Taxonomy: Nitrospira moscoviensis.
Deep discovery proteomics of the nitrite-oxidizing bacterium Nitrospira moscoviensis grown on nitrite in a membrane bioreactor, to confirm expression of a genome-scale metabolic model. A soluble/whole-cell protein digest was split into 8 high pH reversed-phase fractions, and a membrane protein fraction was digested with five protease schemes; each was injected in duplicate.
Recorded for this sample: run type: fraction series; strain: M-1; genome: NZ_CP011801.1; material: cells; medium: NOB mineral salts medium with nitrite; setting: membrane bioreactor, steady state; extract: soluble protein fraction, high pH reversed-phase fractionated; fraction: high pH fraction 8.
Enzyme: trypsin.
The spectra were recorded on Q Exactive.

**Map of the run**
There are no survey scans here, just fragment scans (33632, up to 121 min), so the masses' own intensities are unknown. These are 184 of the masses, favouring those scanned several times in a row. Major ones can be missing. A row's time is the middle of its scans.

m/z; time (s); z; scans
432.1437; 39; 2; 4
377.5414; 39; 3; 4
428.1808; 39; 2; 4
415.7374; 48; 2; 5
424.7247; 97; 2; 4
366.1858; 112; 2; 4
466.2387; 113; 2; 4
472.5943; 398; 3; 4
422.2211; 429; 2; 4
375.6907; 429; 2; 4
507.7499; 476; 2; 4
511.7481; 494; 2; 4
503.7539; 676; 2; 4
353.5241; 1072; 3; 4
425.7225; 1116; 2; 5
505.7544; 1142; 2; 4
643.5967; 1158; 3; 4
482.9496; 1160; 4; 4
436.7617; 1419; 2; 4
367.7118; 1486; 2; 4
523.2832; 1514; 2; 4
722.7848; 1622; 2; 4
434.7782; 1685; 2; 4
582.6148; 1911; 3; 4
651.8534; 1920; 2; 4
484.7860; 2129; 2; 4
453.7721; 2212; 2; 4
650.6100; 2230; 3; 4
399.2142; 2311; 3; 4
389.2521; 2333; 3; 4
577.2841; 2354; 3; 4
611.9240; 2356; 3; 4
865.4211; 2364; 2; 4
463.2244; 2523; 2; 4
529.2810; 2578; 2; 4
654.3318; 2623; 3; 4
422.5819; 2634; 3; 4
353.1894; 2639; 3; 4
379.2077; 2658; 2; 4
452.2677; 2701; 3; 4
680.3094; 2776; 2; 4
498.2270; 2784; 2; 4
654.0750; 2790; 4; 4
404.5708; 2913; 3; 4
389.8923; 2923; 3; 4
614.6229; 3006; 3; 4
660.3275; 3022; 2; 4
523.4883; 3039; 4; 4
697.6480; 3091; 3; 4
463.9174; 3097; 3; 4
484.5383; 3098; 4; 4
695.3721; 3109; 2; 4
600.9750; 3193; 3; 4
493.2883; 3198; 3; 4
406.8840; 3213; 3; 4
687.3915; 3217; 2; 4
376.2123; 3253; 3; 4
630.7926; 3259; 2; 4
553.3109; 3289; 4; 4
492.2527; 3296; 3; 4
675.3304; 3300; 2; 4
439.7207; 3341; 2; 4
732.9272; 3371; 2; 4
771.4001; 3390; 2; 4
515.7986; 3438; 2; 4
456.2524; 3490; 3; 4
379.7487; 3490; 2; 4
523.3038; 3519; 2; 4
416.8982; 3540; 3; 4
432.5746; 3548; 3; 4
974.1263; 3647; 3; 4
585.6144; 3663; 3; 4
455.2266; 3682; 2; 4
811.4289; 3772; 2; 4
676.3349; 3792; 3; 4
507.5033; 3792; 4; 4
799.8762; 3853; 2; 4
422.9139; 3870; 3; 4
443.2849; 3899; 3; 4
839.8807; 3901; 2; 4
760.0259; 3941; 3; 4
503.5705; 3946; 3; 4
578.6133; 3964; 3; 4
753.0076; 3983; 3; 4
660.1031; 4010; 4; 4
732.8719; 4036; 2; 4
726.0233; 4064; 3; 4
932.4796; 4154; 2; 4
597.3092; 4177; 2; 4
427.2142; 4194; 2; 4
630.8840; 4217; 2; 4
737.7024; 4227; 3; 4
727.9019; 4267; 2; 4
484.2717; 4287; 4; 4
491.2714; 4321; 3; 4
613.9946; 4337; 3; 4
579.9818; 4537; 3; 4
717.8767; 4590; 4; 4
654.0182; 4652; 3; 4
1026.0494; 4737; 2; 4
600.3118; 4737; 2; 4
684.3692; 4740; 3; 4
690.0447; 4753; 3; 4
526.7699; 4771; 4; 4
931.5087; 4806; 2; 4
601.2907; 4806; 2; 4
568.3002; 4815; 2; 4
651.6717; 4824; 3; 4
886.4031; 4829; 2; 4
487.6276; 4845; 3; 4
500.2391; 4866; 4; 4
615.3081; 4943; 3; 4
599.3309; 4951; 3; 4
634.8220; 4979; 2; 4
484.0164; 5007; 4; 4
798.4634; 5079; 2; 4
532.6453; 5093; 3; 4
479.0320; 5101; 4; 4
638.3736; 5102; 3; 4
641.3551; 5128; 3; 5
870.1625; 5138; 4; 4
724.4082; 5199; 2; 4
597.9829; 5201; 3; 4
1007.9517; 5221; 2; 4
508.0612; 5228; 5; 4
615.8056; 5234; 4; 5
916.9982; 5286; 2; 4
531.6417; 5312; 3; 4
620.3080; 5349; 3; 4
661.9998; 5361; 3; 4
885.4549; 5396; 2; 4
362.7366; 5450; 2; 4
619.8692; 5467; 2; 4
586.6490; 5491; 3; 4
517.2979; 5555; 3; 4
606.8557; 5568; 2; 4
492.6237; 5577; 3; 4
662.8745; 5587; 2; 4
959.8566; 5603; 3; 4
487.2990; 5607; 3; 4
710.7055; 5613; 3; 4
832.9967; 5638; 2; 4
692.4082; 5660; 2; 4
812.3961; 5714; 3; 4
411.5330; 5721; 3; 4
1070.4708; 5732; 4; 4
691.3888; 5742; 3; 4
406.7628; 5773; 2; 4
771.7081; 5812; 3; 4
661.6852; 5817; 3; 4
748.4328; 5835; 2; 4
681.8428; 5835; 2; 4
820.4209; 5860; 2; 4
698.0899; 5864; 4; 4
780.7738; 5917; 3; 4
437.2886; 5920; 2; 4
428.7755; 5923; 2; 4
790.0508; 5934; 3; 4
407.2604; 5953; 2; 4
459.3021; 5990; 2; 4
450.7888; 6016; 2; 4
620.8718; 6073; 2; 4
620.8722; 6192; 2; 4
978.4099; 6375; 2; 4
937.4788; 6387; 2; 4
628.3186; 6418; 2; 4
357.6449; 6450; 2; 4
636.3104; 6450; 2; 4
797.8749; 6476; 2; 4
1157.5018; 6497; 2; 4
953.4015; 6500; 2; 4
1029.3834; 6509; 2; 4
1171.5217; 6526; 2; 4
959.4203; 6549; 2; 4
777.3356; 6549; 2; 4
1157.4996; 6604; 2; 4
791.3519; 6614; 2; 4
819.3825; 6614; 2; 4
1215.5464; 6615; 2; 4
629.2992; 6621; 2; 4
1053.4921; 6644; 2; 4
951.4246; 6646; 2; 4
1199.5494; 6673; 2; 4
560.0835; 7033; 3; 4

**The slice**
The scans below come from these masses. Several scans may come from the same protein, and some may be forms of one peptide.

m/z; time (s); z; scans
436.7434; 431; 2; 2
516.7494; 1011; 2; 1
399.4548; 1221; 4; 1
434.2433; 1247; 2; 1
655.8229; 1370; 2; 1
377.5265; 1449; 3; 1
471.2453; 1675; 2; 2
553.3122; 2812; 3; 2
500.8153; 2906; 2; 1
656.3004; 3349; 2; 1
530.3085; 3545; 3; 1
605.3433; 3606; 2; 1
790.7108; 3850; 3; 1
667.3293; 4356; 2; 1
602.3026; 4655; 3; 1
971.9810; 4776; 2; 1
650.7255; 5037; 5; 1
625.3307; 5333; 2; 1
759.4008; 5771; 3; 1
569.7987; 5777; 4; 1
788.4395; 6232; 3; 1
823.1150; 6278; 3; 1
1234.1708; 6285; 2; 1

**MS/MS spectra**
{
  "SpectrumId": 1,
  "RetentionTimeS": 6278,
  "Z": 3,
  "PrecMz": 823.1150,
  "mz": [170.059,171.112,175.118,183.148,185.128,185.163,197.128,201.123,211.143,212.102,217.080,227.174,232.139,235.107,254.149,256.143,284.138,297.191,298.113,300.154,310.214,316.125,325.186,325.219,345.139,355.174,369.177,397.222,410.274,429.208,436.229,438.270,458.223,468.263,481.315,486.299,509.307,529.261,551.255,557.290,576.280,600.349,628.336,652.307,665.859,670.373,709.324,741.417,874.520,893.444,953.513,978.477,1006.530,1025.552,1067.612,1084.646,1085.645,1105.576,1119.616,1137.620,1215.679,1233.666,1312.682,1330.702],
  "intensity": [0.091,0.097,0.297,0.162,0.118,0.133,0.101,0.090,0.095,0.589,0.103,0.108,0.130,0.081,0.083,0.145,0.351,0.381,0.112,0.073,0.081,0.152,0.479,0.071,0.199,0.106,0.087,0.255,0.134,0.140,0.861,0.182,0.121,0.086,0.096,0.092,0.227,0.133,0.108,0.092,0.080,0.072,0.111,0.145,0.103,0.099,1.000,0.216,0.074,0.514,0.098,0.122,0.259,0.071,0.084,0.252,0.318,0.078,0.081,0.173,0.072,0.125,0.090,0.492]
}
Interpreted peaks: {"int. GL": 171.112, "y1": 175.118, "int. LP-28": 183.148, "int. IA": 185.128, "a2": 185.163, "int. LP": 211.143, "int. PGG": 212.102, "int. SE": 217.080, "int. LL": 227.174, "y2": 232.139, "int. PW-28": 256.143, "int. PW": 284.138, "int. LPGG": 325.186, "int. SEQ": 345.139, "int. APW": 355.174, "int. PWL": 397.222, "y4": 436.229, "int. PGGLL": 438.270, "int. SEQI": 458.223, "int. PGGLLA": 509.307, "y5": 551.255, "b5": 557.290, "y6": 652.307, "y14^2+": 665.859, "b6": 670.373, "y7": 709.324, "b7": 741.417, "y9": 893.444, "y10": 1006.530, "y11": 1119.616, "b10": 1137.620, "y13": 1233.666, "y14-18": 1312.682, "y14": 1330.702}
Proposed sequence: LVSEQIAPWLPGGLLALGTDGFGR
Probability: 99%

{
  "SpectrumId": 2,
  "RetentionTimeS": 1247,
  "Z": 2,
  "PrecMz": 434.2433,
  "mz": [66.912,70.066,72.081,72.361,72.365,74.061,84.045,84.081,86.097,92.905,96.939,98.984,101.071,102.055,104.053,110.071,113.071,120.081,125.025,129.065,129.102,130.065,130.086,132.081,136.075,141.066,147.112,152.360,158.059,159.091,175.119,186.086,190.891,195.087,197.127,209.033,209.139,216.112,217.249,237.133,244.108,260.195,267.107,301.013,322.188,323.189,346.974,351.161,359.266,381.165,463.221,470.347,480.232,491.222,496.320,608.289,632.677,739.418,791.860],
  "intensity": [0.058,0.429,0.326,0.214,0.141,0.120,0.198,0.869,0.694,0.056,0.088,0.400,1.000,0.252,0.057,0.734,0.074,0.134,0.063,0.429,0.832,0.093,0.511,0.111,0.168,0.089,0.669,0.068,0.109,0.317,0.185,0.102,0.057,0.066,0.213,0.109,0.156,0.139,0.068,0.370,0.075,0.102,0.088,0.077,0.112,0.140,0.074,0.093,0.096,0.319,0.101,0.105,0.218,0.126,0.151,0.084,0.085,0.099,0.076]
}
Interpreted peaks: {"imm V": 72.081, "imm K-17": 84.081, "imm L/I": 86.097, "a2": 101.071, "imm H": 110.071, "b2": 129.065, "y1-18": 129.102, "y1-17": 130.086, "y1": 147.112, "imm W": 159.091, "b3": 186.086, "int. HV-28": 209.139, "int. GW-28": 216.112, "int. HV": 237.133, "int. GW": 244.108, "y2": 260.195, "y3": 359.266, "int. GWH": 381.165, "int. GWHV": 480.232, "y4": 496.320, "b6": 608.289, "y6": 739.418}
Proposed sequence: GAGWHVIK
Probability: 99%

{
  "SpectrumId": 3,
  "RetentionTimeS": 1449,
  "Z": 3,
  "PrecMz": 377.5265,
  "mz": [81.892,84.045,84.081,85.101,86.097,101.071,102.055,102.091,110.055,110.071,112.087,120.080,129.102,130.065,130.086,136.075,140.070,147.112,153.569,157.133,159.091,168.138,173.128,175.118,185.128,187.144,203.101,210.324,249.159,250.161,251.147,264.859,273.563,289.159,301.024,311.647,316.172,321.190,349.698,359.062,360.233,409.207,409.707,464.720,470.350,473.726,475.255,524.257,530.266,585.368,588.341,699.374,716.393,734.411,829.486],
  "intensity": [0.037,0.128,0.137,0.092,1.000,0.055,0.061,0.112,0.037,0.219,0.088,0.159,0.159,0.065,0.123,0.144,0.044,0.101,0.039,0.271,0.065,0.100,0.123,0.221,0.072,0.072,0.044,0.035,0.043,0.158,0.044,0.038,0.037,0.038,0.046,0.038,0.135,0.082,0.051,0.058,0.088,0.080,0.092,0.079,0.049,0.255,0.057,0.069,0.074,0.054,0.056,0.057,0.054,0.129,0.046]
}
Interpreted peaks: {"imm E-18": 84.045, "imm L/I": 86.097, "imm E": 102.055, "imm R-17": 112.087, "a2": 157.133, "imm W": 159.091, "y1": 175.118, "b2": 185.128, "y2": 289.159, "y4^2+": 316.172, "y6^2+": 409.207, "y7-18^2+": 464.720, "y7^2+": 473.726, "y8^2+": 530.266}
Proposed sequence: ALEADRWNR
Probability: 99%

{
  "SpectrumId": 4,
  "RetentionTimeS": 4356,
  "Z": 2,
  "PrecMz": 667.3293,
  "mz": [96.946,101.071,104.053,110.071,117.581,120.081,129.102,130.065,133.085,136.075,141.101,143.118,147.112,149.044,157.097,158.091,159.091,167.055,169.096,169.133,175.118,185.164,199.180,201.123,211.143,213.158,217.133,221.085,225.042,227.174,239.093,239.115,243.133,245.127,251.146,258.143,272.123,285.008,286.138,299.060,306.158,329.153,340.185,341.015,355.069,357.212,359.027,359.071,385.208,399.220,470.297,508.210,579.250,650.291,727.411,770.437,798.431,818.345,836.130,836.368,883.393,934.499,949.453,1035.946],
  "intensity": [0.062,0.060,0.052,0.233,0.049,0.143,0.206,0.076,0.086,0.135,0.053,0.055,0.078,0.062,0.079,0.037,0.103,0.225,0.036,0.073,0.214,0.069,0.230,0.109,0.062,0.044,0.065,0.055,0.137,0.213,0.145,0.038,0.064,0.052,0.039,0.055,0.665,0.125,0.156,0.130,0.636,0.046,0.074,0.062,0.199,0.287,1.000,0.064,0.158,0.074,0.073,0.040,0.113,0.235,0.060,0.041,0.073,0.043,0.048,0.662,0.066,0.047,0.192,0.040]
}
Interpreted peaks: {"imm M": 104.053, "a2": 129.102, "b2": 157.097, "y1-17": 158.091, "imm W": 159.091, "y1": 175.118, "b3": 272.123, "int. GDL": 286.138, "y2": 306.158, "a4": 357.212, "b4": 385.208, "int. GDLI": 399.220, "y5": 579.250, "y6": 650.291, "y7": 836.368, "y8": 949.453}
Proposed sequence: VGDLIWAASDMR
Probability: 99%

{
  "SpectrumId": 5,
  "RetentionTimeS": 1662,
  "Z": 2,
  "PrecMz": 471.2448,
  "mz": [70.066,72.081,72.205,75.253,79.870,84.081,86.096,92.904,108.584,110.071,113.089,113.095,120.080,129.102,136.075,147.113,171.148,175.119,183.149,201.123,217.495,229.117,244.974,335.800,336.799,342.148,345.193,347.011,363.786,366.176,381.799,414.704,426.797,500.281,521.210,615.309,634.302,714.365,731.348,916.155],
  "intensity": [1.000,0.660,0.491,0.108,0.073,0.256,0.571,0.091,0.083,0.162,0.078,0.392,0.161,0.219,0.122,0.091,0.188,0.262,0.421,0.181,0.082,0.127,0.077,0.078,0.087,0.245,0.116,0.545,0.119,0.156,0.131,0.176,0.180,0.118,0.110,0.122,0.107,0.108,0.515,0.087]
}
Interpreted peaks: {"imm P": 70.066, "imm L/I": 86.096, "y1": 175.119, "a2": 183.149, "y6^2+": 366.176, "y7^2+": 414.704, "y4": 521.210, "y5": 634.302, "y6": 731.348}
Proposed sequence: LPPLAC[Carbamidomethyl]DR
Probability: 99%

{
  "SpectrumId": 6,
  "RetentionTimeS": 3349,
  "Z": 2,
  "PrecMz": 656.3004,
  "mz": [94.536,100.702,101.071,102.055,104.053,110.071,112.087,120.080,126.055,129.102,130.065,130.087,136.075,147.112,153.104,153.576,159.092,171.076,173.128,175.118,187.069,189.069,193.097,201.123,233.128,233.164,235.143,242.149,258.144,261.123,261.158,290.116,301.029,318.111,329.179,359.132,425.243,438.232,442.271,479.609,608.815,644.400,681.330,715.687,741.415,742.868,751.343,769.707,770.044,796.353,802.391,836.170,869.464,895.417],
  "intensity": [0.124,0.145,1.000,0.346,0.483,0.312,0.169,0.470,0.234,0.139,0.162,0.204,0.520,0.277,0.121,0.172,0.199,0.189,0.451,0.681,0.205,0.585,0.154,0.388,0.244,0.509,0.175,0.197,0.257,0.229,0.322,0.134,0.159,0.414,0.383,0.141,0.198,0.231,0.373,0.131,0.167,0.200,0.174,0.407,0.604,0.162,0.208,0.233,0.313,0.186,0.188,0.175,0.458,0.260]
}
Interpreted peaks: {"imm Q": 101.071, "imm E": 102.055, "imm M": 104.053, "y1-18": 129.102, "y1-17": 130.087, "imm Y": 136.075, "y1": 147.112, "imm W": 159.092, "b2": 189.069, "y2-17": 258.144, "a3": 290.116, "b3": 318.111, "int. DGW": 359.132, "y3": 438.232, "y5": 681.330, "y6": 796.353, "y7": 895.417}
Proposed sequence: MGEVVDGWYQK
Probability: 99%
Probably mixed in: SLQLQGEIPVAR/2 at m/z 655.87, with y1 175.118, b2 201.123, b3 329.179, y4 442.271, y7 741.415, b8 869.464

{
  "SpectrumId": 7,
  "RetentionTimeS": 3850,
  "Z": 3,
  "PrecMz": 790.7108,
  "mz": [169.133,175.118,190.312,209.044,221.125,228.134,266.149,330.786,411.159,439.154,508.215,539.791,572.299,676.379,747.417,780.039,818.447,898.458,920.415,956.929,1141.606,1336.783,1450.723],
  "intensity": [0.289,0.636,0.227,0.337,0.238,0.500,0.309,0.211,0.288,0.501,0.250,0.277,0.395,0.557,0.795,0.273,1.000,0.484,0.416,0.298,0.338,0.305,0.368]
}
Interpreted peaks: {"y1": 175.118, "a4": 411.159, "b4": 439.154, "y6": 676.379, "y7": 747.417, "y8": 818.447, "b9": 920.415, "y13": 1450.723}
Proposed sequence: DGEHPGDLVYFQGHAAPGIYAR
Probability: 90%

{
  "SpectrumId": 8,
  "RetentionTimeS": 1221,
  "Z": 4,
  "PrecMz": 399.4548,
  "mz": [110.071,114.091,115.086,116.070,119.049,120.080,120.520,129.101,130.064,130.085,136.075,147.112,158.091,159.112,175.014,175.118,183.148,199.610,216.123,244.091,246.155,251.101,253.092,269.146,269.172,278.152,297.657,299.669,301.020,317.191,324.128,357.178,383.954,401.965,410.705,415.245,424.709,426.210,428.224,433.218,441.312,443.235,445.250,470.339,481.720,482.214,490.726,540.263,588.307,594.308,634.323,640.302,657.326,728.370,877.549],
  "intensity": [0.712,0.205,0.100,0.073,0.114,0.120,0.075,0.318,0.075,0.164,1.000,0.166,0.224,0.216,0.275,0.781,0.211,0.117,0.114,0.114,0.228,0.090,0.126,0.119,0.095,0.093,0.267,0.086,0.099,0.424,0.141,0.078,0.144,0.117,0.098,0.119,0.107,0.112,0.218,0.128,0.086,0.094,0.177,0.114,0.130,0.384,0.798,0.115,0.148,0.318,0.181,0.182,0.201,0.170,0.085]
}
Interpreted peaks: {"imm H": 110.071, "y1-17": 158.091, "y1": 175.118, "y2": 246.155, "int. HD": 253.092, "y6-17^2+": 299.669, "y3": 317.191, "int. DAH": 324.128, "y7-17^2+": 357.178, "b8-17^2+": 424.709, "b4-17": 426.210, "y4-17": 428.224, "b8^2+": 433.218, "b4": 443.235, "y4": 445.250, "b9-18^2+": 481.720, "b9-17^2+": 482.214, "b9^2+": 490.726, "b10^2+": 540.263, "b6-17": 640.302, "b6": 657.326, "b7": 728.370}
Proposed sequence: QRGTVDAHDVAQAAR
Probability: 99%

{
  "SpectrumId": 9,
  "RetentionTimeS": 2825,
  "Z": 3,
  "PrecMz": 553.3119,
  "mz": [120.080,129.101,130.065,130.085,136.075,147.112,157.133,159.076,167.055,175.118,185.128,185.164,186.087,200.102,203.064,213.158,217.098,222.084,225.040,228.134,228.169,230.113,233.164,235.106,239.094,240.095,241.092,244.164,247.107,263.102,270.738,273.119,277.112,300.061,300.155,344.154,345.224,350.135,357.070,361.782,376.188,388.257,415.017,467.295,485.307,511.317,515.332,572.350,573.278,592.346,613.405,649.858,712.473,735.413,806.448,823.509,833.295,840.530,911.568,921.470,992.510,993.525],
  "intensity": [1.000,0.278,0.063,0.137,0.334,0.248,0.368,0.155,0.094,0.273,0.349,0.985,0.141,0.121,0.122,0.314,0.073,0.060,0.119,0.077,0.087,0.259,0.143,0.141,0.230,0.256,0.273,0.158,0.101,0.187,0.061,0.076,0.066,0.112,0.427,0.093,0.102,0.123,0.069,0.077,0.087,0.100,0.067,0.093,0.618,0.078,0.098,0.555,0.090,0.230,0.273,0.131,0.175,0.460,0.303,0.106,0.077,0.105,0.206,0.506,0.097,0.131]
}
Interpreted peaks: {"imm F": 120.080, "y1-18": 129.101, "y1-17": 130.085, "y1": 147.112, "a2": 185.164, "b2": 213.158, "int. SGQ": 273.119, "int. SGQA": 344.154, "int. FDS": 350.135, "int. LFD": 376.188, "y4": 388.257, "y5": 485.307, "y12^2+": 592.346, "y6": 613.405, "y13^2+": 649.858, "y7": 712.473, "y8-17": 823.509, "y8": 840.530, "y9": 911.568}
Proposed sequence: VLFDSGQAQVKPAGLK
Probability: 99%

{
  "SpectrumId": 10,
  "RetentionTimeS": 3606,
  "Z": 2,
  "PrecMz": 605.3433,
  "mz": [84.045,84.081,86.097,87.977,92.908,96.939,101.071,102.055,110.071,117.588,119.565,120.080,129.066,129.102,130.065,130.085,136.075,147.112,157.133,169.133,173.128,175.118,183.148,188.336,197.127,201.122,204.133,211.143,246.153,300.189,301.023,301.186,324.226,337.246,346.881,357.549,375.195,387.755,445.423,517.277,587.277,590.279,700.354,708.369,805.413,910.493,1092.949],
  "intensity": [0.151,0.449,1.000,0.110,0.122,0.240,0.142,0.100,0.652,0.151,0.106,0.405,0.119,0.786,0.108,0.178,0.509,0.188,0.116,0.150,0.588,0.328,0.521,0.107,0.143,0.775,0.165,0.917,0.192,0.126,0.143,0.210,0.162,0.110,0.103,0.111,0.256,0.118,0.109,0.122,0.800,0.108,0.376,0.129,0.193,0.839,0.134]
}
Interpreted peaks: {"imm E-18": 84.045, "imm L/I": 86.097, "imm E": 102.055, "a2": 173.128, "y1": 175.118, "b2": 201.122, "y2": 246.153, "b3": 300.189, "int. PII": 324.226, "y3": 375.195, "y5": 587.277, "y6": 700.354, "y8": 910.493}
Proposed sequence: SIVPIIPDEAR
Probability: 99%

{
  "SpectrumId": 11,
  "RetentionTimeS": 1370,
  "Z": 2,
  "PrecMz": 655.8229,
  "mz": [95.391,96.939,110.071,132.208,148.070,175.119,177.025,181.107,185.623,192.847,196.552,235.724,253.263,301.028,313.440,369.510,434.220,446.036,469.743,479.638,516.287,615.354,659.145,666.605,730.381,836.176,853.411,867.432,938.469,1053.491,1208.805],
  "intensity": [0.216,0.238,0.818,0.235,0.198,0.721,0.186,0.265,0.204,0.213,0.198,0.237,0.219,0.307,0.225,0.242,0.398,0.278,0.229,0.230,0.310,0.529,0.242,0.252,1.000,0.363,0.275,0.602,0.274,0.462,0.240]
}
Interpreted peaks: {"imm H": 110.071, "y1": 175.119, "y8^2+": 434.220, "y9^2+": 469.743, "y5": 516.287, "y6": 615.354, "y7": 730.381, "y8": 867.432, "y9": 938.469, "y10": 1053.491}
Proposed sequence: GTVDAHDVAQAAR
Probability: 99%

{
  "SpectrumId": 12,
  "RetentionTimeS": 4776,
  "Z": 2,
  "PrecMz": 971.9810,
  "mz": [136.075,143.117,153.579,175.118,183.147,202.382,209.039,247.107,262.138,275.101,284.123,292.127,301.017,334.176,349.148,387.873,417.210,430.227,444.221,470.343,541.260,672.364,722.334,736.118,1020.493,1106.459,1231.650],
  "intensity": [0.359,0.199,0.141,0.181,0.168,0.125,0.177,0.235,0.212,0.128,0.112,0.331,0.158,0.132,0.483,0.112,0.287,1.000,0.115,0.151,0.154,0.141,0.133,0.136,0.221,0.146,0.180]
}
Interpreted peaks: {"imm Y": 136.075, "y2": 262.138, "b2-17": 275.101, "int. PAD": 284.123, "b2": 292.127, "int. YGI": 334.176, "b3": 349.148, "y4": 430.227, "b4-18": 444.221, "y5-18": 541.260, "int. PIGQLY": 672.364, "y6": 722.334, "y9": 1020.493}
Proposed sequence: QYGIYSPIGQLYEPADK picked at isotope +1
Probability: 90%

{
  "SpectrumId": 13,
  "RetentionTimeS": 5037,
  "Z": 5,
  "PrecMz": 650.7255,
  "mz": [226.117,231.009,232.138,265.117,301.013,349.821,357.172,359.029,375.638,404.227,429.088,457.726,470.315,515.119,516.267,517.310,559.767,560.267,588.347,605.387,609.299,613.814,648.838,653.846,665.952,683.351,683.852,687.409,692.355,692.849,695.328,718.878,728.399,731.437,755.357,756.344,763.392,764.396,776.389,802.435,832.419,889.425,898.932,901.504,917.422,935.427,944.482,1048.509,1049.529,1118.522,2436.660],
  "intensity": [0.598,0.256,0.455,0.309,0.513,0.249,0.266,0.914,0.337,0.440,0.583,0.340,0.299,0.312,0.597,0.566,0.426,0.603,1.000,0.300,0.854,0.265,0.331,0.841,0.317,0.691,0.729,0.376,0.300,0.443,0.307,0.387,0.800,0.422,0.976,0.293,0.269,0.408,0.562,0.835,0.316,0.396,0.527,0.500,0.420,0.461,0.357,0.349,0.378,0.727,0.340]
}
Interpreted peaks: {"b2-17": 226.117, "y2": 232.138, "y7^2+": 457.726, "y4": 516.267, "y9^2+": 559.767, "y9^2+ 13C": 560.267, "y10^2+": 609.299, "b13^2+": 648.838, "b14-18^2+": 683.351, "b14-18^2+ 13C": 683.852, "b14^2+": 692.355, "b15-18^2+": 718.878, "y12^2+": 755.357, "b16^2+": 763.392, "y15-17^2+": 889.425, "b10-17": 944.482, "y9": 1118.522}
Proposed sequence: NKPGIGGHISTYASAATLYEVGFNHFFHGR picked at isotope +1
Probability: 90%

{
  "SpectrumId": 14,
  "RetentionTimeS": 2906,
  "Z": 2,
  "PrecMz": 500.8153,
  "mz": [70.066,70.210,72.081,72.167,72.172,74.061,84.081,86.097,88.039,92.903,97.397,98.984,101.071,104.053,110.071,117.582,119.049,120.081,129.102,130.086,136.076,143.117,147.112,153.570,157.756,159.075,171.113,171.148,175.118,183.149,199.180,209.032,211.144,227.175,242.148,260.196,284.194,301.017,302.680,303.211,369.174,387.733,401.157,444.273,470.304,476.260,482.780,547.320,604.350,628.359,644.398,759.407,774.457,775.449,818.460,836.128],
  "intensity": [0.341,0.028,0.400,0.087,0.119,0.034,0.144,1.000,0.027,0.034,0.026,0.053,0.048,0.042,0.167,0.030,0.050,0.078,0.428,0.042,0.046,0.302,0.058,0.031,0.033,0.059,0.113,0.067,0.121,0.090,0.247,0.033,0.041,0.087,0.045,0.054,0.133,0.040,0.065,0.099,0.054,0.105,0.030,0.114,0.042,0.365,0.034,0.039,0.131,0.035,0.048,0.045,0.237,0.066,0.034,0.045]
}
Interpreted peaks: {"imm P": 70.066, "imm K-17": 84.081, "imm L/I": 86.097, "imm F": 120.081, "int. LG-28": 143.117, "int. LG": 171.113, "y1": 175.118, "a2": 199.180, "b2": 227.175, "b3": 284.194, "y5^2+": 302.680, "y7^2+": 387.733, "y8^2+": 444.273, "y4": 476.260, "y5": 604.350, "y7": 774.457}
Proposed sequence: LLGIKPFGR
Probability: 99%

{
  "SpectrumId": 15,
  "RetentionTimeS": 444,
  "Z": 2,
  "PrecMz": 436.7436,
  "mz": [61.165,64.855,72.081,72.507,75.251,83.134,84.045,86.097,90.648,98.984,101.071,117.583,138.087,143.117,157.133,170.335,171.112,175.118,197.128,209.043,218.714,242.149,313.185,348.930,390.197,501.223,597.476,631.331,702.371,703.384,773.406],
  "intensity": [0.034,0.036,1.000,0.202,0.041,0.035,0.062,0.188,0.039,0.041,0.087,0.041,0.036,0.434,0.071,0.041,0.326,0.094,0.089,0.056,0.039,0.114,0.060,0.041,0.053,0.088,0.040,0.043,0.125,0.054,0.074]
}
Interpreted peaks: {"imm V": 72.081, "imm Q-17": 84.045, "imm L/I": 86.097, "imm Q": 101.071, "a2": 143.117, "b2": 171.112, "b3": 242.149, "int. ALQ": 313.185, "y3": 390.197, "y4-17": 501.223, "y5": 631.331, "y6": 702.371, "y7": 773.406}
Proposed sequence: VAALQQDK
Probability: 99%

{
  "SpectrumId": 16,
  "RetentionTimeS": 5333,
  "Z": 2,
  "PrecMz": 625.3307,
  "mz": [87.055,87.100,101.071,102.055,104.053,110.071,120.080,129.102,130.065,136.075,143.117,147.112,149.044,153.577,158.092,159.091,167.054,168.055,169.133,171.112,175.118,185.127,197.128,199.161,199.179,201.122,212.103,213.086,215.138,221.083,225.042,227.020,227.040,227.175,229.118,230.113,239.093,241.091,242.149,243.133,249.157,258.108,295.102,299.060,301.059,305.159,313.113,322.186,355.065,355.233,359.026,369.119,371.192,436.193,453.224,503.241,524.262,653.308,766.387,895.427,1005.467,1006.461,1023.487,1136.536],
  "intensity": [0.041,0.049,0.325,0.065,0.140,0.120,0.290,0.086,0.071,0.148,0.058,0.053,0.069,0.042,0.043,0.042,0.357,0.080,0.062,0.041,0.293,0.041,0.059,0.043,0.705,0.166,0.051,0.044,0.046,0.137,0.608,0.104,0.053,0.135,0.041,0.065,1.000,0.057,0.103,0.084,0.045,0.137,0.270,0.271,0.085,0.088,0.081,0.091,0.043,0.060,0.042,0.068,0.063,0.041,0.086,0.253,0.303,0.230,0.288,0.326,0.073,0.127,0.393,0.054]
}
Interpreted peaks: {"imm Q": 101.071, "imm E": 102.055, "imm M": 104.053, "imm F": 120.080, "y1-17": 158.092, "y1": 175.118, "a2": 199.179, "int. EL-28": 215.138, "b2": 227.175, "int. QE-28": 230.113, "int. IQ": 242.149, "int. EL": 243.133, "int. QE": 258.108, "y2-17": 305.159, "y2": 322.186, "b3": 355.233, "int. IQE": 371.192, "y3": 453.224, "y8-18^2+": 503.241, "y4": 524.262, "y5": 653.308, "y6": 766.387, "y7": 895.427, "y8-18": 1005.467, "y8-17": 1006.461, "y8": 1023.487}
Proposed sequence: IIQELEAMFR
Probability: 99%

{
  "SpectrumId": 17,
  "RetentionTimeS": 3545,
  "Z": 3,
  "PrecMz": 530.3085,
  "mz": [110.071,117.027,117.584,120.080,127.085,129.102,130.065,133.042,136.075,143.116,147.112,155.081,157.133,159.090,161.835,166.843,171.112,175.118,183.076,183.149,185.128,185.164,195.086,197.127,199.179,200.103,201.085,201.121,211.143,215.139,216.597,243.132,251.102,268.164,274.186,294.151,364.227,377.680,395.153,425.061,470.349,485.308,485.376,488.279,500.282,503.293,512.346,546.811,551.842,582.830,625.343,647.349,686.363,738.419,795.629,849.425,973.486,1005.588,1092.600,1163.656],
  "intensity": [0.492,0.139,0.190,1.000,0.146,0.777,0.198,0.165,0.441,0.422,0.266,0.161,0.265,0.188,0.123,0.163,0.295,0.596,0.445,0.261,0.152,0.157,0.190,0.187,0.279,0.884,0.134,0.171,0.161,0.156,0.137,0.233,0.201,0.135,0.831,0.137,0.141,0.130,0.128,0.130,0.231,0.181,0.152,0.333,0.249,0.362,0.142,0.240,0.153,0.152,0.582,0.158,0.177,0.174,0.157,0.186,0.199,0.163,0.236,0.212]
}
Interpreted peaks: {"imm H": 110.071, "y1": 175.118, "b2-17": 183.076, "b2": 200.103, "int. GPL": 268.164, "y4": 488.279, "y9^2+": 503.293, "y10^2+": 546.811, "y5": 625.343, "b8": 738.419, "y9": 1005.588, "y10": 1092.600, "y11": 1163.656}
Proposed sequence: AQILASGPLIHEALR
Probability: 99%

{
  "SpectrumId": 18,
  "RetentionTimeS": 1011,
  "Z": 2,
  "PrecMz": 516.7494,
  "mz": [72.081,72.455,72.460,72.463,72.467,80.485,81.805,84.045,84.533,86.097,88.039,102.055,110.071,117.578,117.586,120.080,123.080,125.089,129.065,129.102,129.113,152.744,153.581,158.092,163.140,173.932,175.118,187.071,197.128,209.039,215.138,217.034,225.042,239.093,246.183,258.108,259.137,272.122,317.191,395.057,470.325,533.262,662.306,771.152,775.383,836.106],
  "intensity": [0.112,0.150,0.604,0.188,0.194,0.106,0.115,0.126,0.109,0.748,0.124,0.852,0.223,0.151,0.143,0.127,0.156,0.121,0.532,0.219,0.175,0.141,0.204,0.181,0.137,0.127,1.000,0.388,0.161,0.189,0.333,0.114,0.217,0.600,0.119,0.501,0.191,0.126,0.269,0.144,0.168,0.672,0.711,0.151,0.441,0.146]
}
Interpreted peaks: {"imm E-18": 84.045, "imm L/I": 86.097, "imm D": 88.039, "imm E": 102.055, "b2": 129.065, "imm R": 129.113, "y1-17": 158.092, "y1": 175.118, "b3": 258.108, "y3": 317.191, "y5": 533.262, "y6": 662.306, "y7": 775.383}
Proposed sequence: AGELETDAAR
Probability: 99%

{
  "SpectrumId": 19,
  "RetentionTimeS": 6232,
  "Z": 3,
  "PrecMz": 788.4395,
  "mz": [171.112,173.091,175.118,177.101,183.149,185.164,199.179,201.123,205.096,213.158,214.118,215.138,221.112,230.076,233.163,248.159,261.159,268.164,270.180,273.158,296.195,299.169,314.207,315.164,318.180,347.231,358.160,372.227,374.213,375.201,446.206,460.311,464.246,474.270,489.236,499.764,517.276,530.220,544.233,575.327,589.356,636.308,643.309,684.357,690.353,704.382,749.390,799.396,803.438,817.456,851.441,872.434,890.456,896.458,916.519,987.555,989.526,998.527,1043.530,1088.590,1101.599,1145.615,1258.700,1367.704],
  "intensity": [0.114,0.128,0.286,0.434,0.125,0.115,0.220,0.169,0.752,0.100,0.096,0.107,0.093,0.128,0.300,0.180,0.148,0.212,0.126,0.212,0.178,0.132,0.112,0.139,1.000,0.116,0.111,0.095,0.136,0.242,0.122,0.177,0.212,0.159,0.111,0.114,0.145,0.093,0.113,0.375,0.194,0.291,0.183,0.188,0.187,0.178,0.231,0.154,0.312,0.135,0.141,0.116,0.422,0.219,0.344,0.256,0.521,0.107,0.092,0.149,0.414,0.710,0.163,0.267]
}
Interpreted peaks: {"b2": 173.091, "b3-18": 268.164, "y4": 517.276, "y12^2+": 684.357, "y7": 872.434, "y12": 1367.704}
Proposed sequence: ATLANVISLLPIDAVFHAPSWK
Probability: 60%
Probably mixed in: LGDISYWGPEAEFFIFDQAR/3 at m/z 787.71, with b2 171.112, y1 175.118, y3 374.213, y4 489.236, y5 636.308, y6 749.390, y7 896.458, y8 1043.530

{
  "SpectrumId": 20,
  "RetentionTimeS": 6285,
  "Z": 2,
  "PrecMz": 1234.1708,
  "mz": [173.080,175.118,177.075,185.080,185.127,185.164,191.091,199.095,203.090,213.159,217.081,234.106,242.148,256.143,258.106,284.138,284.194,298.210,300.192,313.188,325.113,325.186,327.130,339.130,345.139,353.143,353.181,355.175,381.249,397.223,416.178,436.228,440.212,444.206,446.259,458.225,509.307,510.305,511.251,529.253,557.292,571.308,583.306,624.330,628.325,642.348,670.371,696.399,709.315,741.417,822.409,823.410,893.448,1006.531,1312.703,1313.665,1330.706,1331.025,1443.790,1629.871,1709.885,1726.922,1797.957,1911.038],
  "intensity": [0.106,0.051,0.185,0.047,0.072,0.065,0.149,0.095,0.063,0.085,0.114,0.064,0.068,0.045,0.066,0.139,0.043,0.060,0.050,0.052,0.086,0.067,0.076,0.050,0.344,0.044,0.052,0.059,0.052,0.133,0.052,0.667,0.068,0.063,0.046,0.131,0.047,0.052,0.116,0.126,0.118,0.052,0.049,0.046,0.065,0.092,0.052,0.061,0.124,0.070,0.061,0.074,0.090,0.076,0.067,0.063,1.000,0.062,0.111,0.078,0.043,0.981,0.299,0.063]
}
Same neutral mass as scan 1, in a different charge state and at about the same time. Recurring here: scan 1's b5, b6, b7, y1, y4, y9, y10 and y14.
Interpreted peaks: {"y1": 175.118, "int. IA": 185.127, "a2": 185.164, "b2": 213.159, "int. SE": 217.081, "int. QI": 242.148, "int. PW-28": 256.143, "int. EQ": 258.106, "int. PW": 284.138, "int. GLL": 284.194, "int. LLA": 298.210, "b3": 300.192, "int. QIA": 313.188, "int. LPGG": 325.186, "int. SEQ-18": 327.130, "int. SEQ": 345.139, "int. APW": 355.175, "int. PWL": 397.223, "y4": 436.228, "int. VSEQ": 444.206, "int. SEQI": 458.225, "int. PGGLLA": 509.307, "b5": 557.292, "b6": 670.371, "b7": 741.417, "y8": 822.409, "y9": 893.448, "y10": 1006.531, "y14-18": 1312.703, "y14": 1330.706, "y15": 1443.790, "y16": 1629.871, "y17-17": 1709.885, "y17": 1726.922, "y18": 1797.957, "y19": 1911.038}
Proposed sequence: LVSEQIAPWLPGGLLALGTDGFGR
Probability: 99%

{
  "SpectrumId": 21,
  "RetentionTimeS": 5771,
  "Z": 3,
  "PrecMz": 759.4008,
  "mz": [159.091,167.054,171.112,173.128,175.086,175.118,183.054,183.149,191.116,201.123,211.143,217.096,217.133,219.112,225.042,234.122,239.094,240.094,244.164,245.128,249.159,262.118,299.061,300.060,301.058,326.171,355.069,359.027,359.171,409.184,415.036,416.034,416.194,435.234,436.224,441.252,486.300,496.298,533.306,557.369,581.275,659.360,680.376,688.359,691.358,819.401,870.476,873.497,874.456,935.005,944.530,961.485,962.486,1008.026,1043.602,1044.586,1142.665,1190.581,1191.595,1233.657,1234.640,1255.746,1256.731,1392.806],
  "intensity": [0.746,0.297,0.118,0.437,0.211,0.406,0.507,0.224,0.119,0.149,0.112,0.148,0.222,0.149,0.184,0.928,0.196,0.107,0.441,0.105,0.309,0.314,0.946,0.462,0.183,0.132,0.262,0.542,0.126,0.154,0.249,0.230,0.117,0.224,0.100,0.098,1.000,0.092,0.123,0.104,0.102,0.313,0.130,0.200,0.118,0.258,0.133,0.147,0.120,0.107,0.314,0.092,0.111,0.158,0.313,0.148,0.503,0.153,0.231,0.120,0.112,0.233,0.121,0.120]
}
Interpreted peaks: {"y1": 175.118, "a2": 234.122, "b2": 262.118, "b3": 409.184, "y4": 496.298, "y5": 659.360, "y7": 873.497, "y8": 944.530, "y18^2+": 1008.026, "y9": 1043.602, "y10": 1142.665, "y11": 1255.746, "y12": 1392.806}
Proposed sequence: NFFETSSAHIVVATLYALHR
Probability: 90%

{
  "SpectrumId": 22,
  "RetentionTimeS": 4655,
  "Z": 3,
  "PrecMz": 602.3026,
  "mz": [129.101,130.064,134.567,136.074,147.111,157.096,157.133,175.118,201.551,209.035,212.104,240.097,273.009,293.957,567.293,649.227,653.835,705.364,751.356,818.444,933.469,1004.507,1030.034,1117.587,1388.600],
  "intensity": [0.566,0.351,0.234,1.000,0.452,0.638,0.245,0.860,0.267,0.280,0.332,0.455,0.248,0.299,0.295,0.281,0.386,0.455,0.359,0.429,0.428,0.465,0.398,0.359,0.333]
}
Interpreted peaks: {"a2": 129.101, "y1": 147.111, "b2": 157.096, "y5": 705.364, "y6": 818.444, "y7": 933.469, "y8": 1004.507, "y9": 1117.587}
Proposed sequence: VGGGGTAGMLADLTDRWK
Probability: 90%

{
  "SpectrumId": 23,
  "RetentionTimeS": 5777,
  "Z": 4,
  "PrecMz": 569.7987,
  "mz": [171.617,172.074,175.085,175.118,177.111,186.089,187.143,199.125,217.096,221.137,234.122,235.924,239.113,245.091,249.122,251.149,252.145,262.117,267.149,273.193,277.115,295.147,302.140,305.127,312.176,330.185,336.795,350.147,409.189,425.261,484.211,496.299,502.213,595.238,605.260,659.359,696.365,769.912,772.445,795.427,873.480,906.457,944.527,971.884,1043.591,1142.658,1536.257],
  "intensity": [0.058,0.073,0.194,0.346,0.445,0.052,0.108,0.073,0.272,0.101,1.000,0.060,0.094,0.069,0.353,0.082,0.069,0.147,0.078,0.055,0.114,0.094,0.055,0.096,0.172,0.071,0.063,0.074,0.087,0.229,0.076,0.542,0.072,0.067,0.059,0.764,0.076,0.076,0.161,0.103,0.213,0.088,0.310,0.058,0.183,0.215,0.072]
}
Same neutral mass as scan 21, at another charge and at about the same time. Shared peaks include scan 21's b3, y1, y4, y5, y7, y8, y9 and y10.
Interpreted peaks: {"y1": 175.118, "a2": 234.122, "b2-17": 245.091, "int. FE-28": 249.122, "int. HI": 251.149, "b2": 262.117, "int. FE": 277.115, "y2-17": 295.147, "y2": 312.176, "y5^2+": 330.185, "b3": 409.189, "y3": 425.261, "y4": 496.299, "b9-18^2+": 502.213, "y5": 659.359, "y6": 772.445, "y7": 873.480, "y8": 944.527, "y9": 1043.591, "y10": 1142.658}
Proposed sequence: NFFETSSAHIVVATLYALHR
Probability: 99%

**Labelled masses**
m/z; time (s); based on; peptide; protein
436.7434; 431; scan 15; VAALQQDK; OmpA-like domain-containing protein (A0A0K2GD97)
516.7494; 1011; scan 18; AGELETDAAR; OmpA-like domain-containing protein (A0A0K2GD97)
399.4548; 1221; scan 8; QRGTVDAHDVAQAAR; pdhA
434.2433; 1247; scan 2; GAGWHVIK; pdhA
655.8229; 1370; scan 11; GTVDAHDVAQAAR; pdhA
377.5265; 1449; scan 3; ALEADRWNR; pdhA
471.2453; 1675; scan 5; LPPLAC[Carbamidomethyl]DR; Uncharacterized protein (A0A0K2GJ21)
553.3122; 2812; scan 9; VLFDSGQAQVKPAGLK; OmpA-like domain-containing protein (A0A0K2GD97)
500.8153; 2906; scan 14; LLGIKPFGR; pdhA
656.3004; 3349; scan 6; MGEVVDGWYQK; pdhA
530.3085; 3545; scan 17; AQILASGPLIHEALR; pdhA
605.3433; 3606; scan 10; SIVPIIPDEAR; pdhA
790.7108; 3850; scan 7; DGEHPGDLVYFQGHAAPGIYAR; pdhA
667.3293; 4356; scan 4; VGDLIWAASDMR; pdhA
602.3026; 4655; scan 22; VGGGGTAGMLADLTDRWK; Uncharacterized protein (A0A0K2GJ21)
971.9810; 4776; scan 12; QYGIYSPIGQLYEPADK picked at isotope +1; pdhA
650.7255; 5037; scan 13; NKPGIGGHISTYASAATLYEVGFNHFFHGR picked at isotope +1; pdhA
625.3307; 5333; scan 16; IIQELEAMFR; pdhA
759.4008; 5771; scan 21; NFFETSSAHIVVATLYALHR; pdhA
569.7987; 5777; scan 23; NFFETSSAHIVVATLYALHR; pdhA
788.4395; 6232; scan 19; ATLANVISLLPIDAVFHAPSWK (uncertain); Uncharacterized protein (A0A0K2GJ21), if the peptide is right
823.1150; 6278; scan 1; LVSEQIAPWLPGGLLALGTDGFGR; pdhA
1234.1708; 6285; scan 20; LVSEQIAPWLPGGLLALGTDGFGR; pdhA

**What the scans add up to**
- Scans 1, 2, 3, 4, 6, 7, 8, 10, 11, 12, 13, 14, 16, 17, 20, 21 and 23: 15 peptides of Pyruvate dehydrogenase E1 component (pdhA, A0A0K2GIK6). These scans cover residues 103-154, 279-296, 319-329, 510-529, 539-555, 612-623, 731-745, 773-781, 813-836 and 845-879 of its 893 residues.
- Scans 5 and 22: 2 peptides of Uncharacterized protein (NITMOv2_4556, A0A0K2GJ21). These scans cover residues 162-169 and 598-615 of its 671 residues. Scan 19 may belong here too.
- Scans 9, 15 and 18: 3 peptides of OmpA-like domain-containing protein (NITMOv2_2507, A0A0K2GD97). These scans cover residues 194-201, 222-231 and 390-405 of its 513 residues.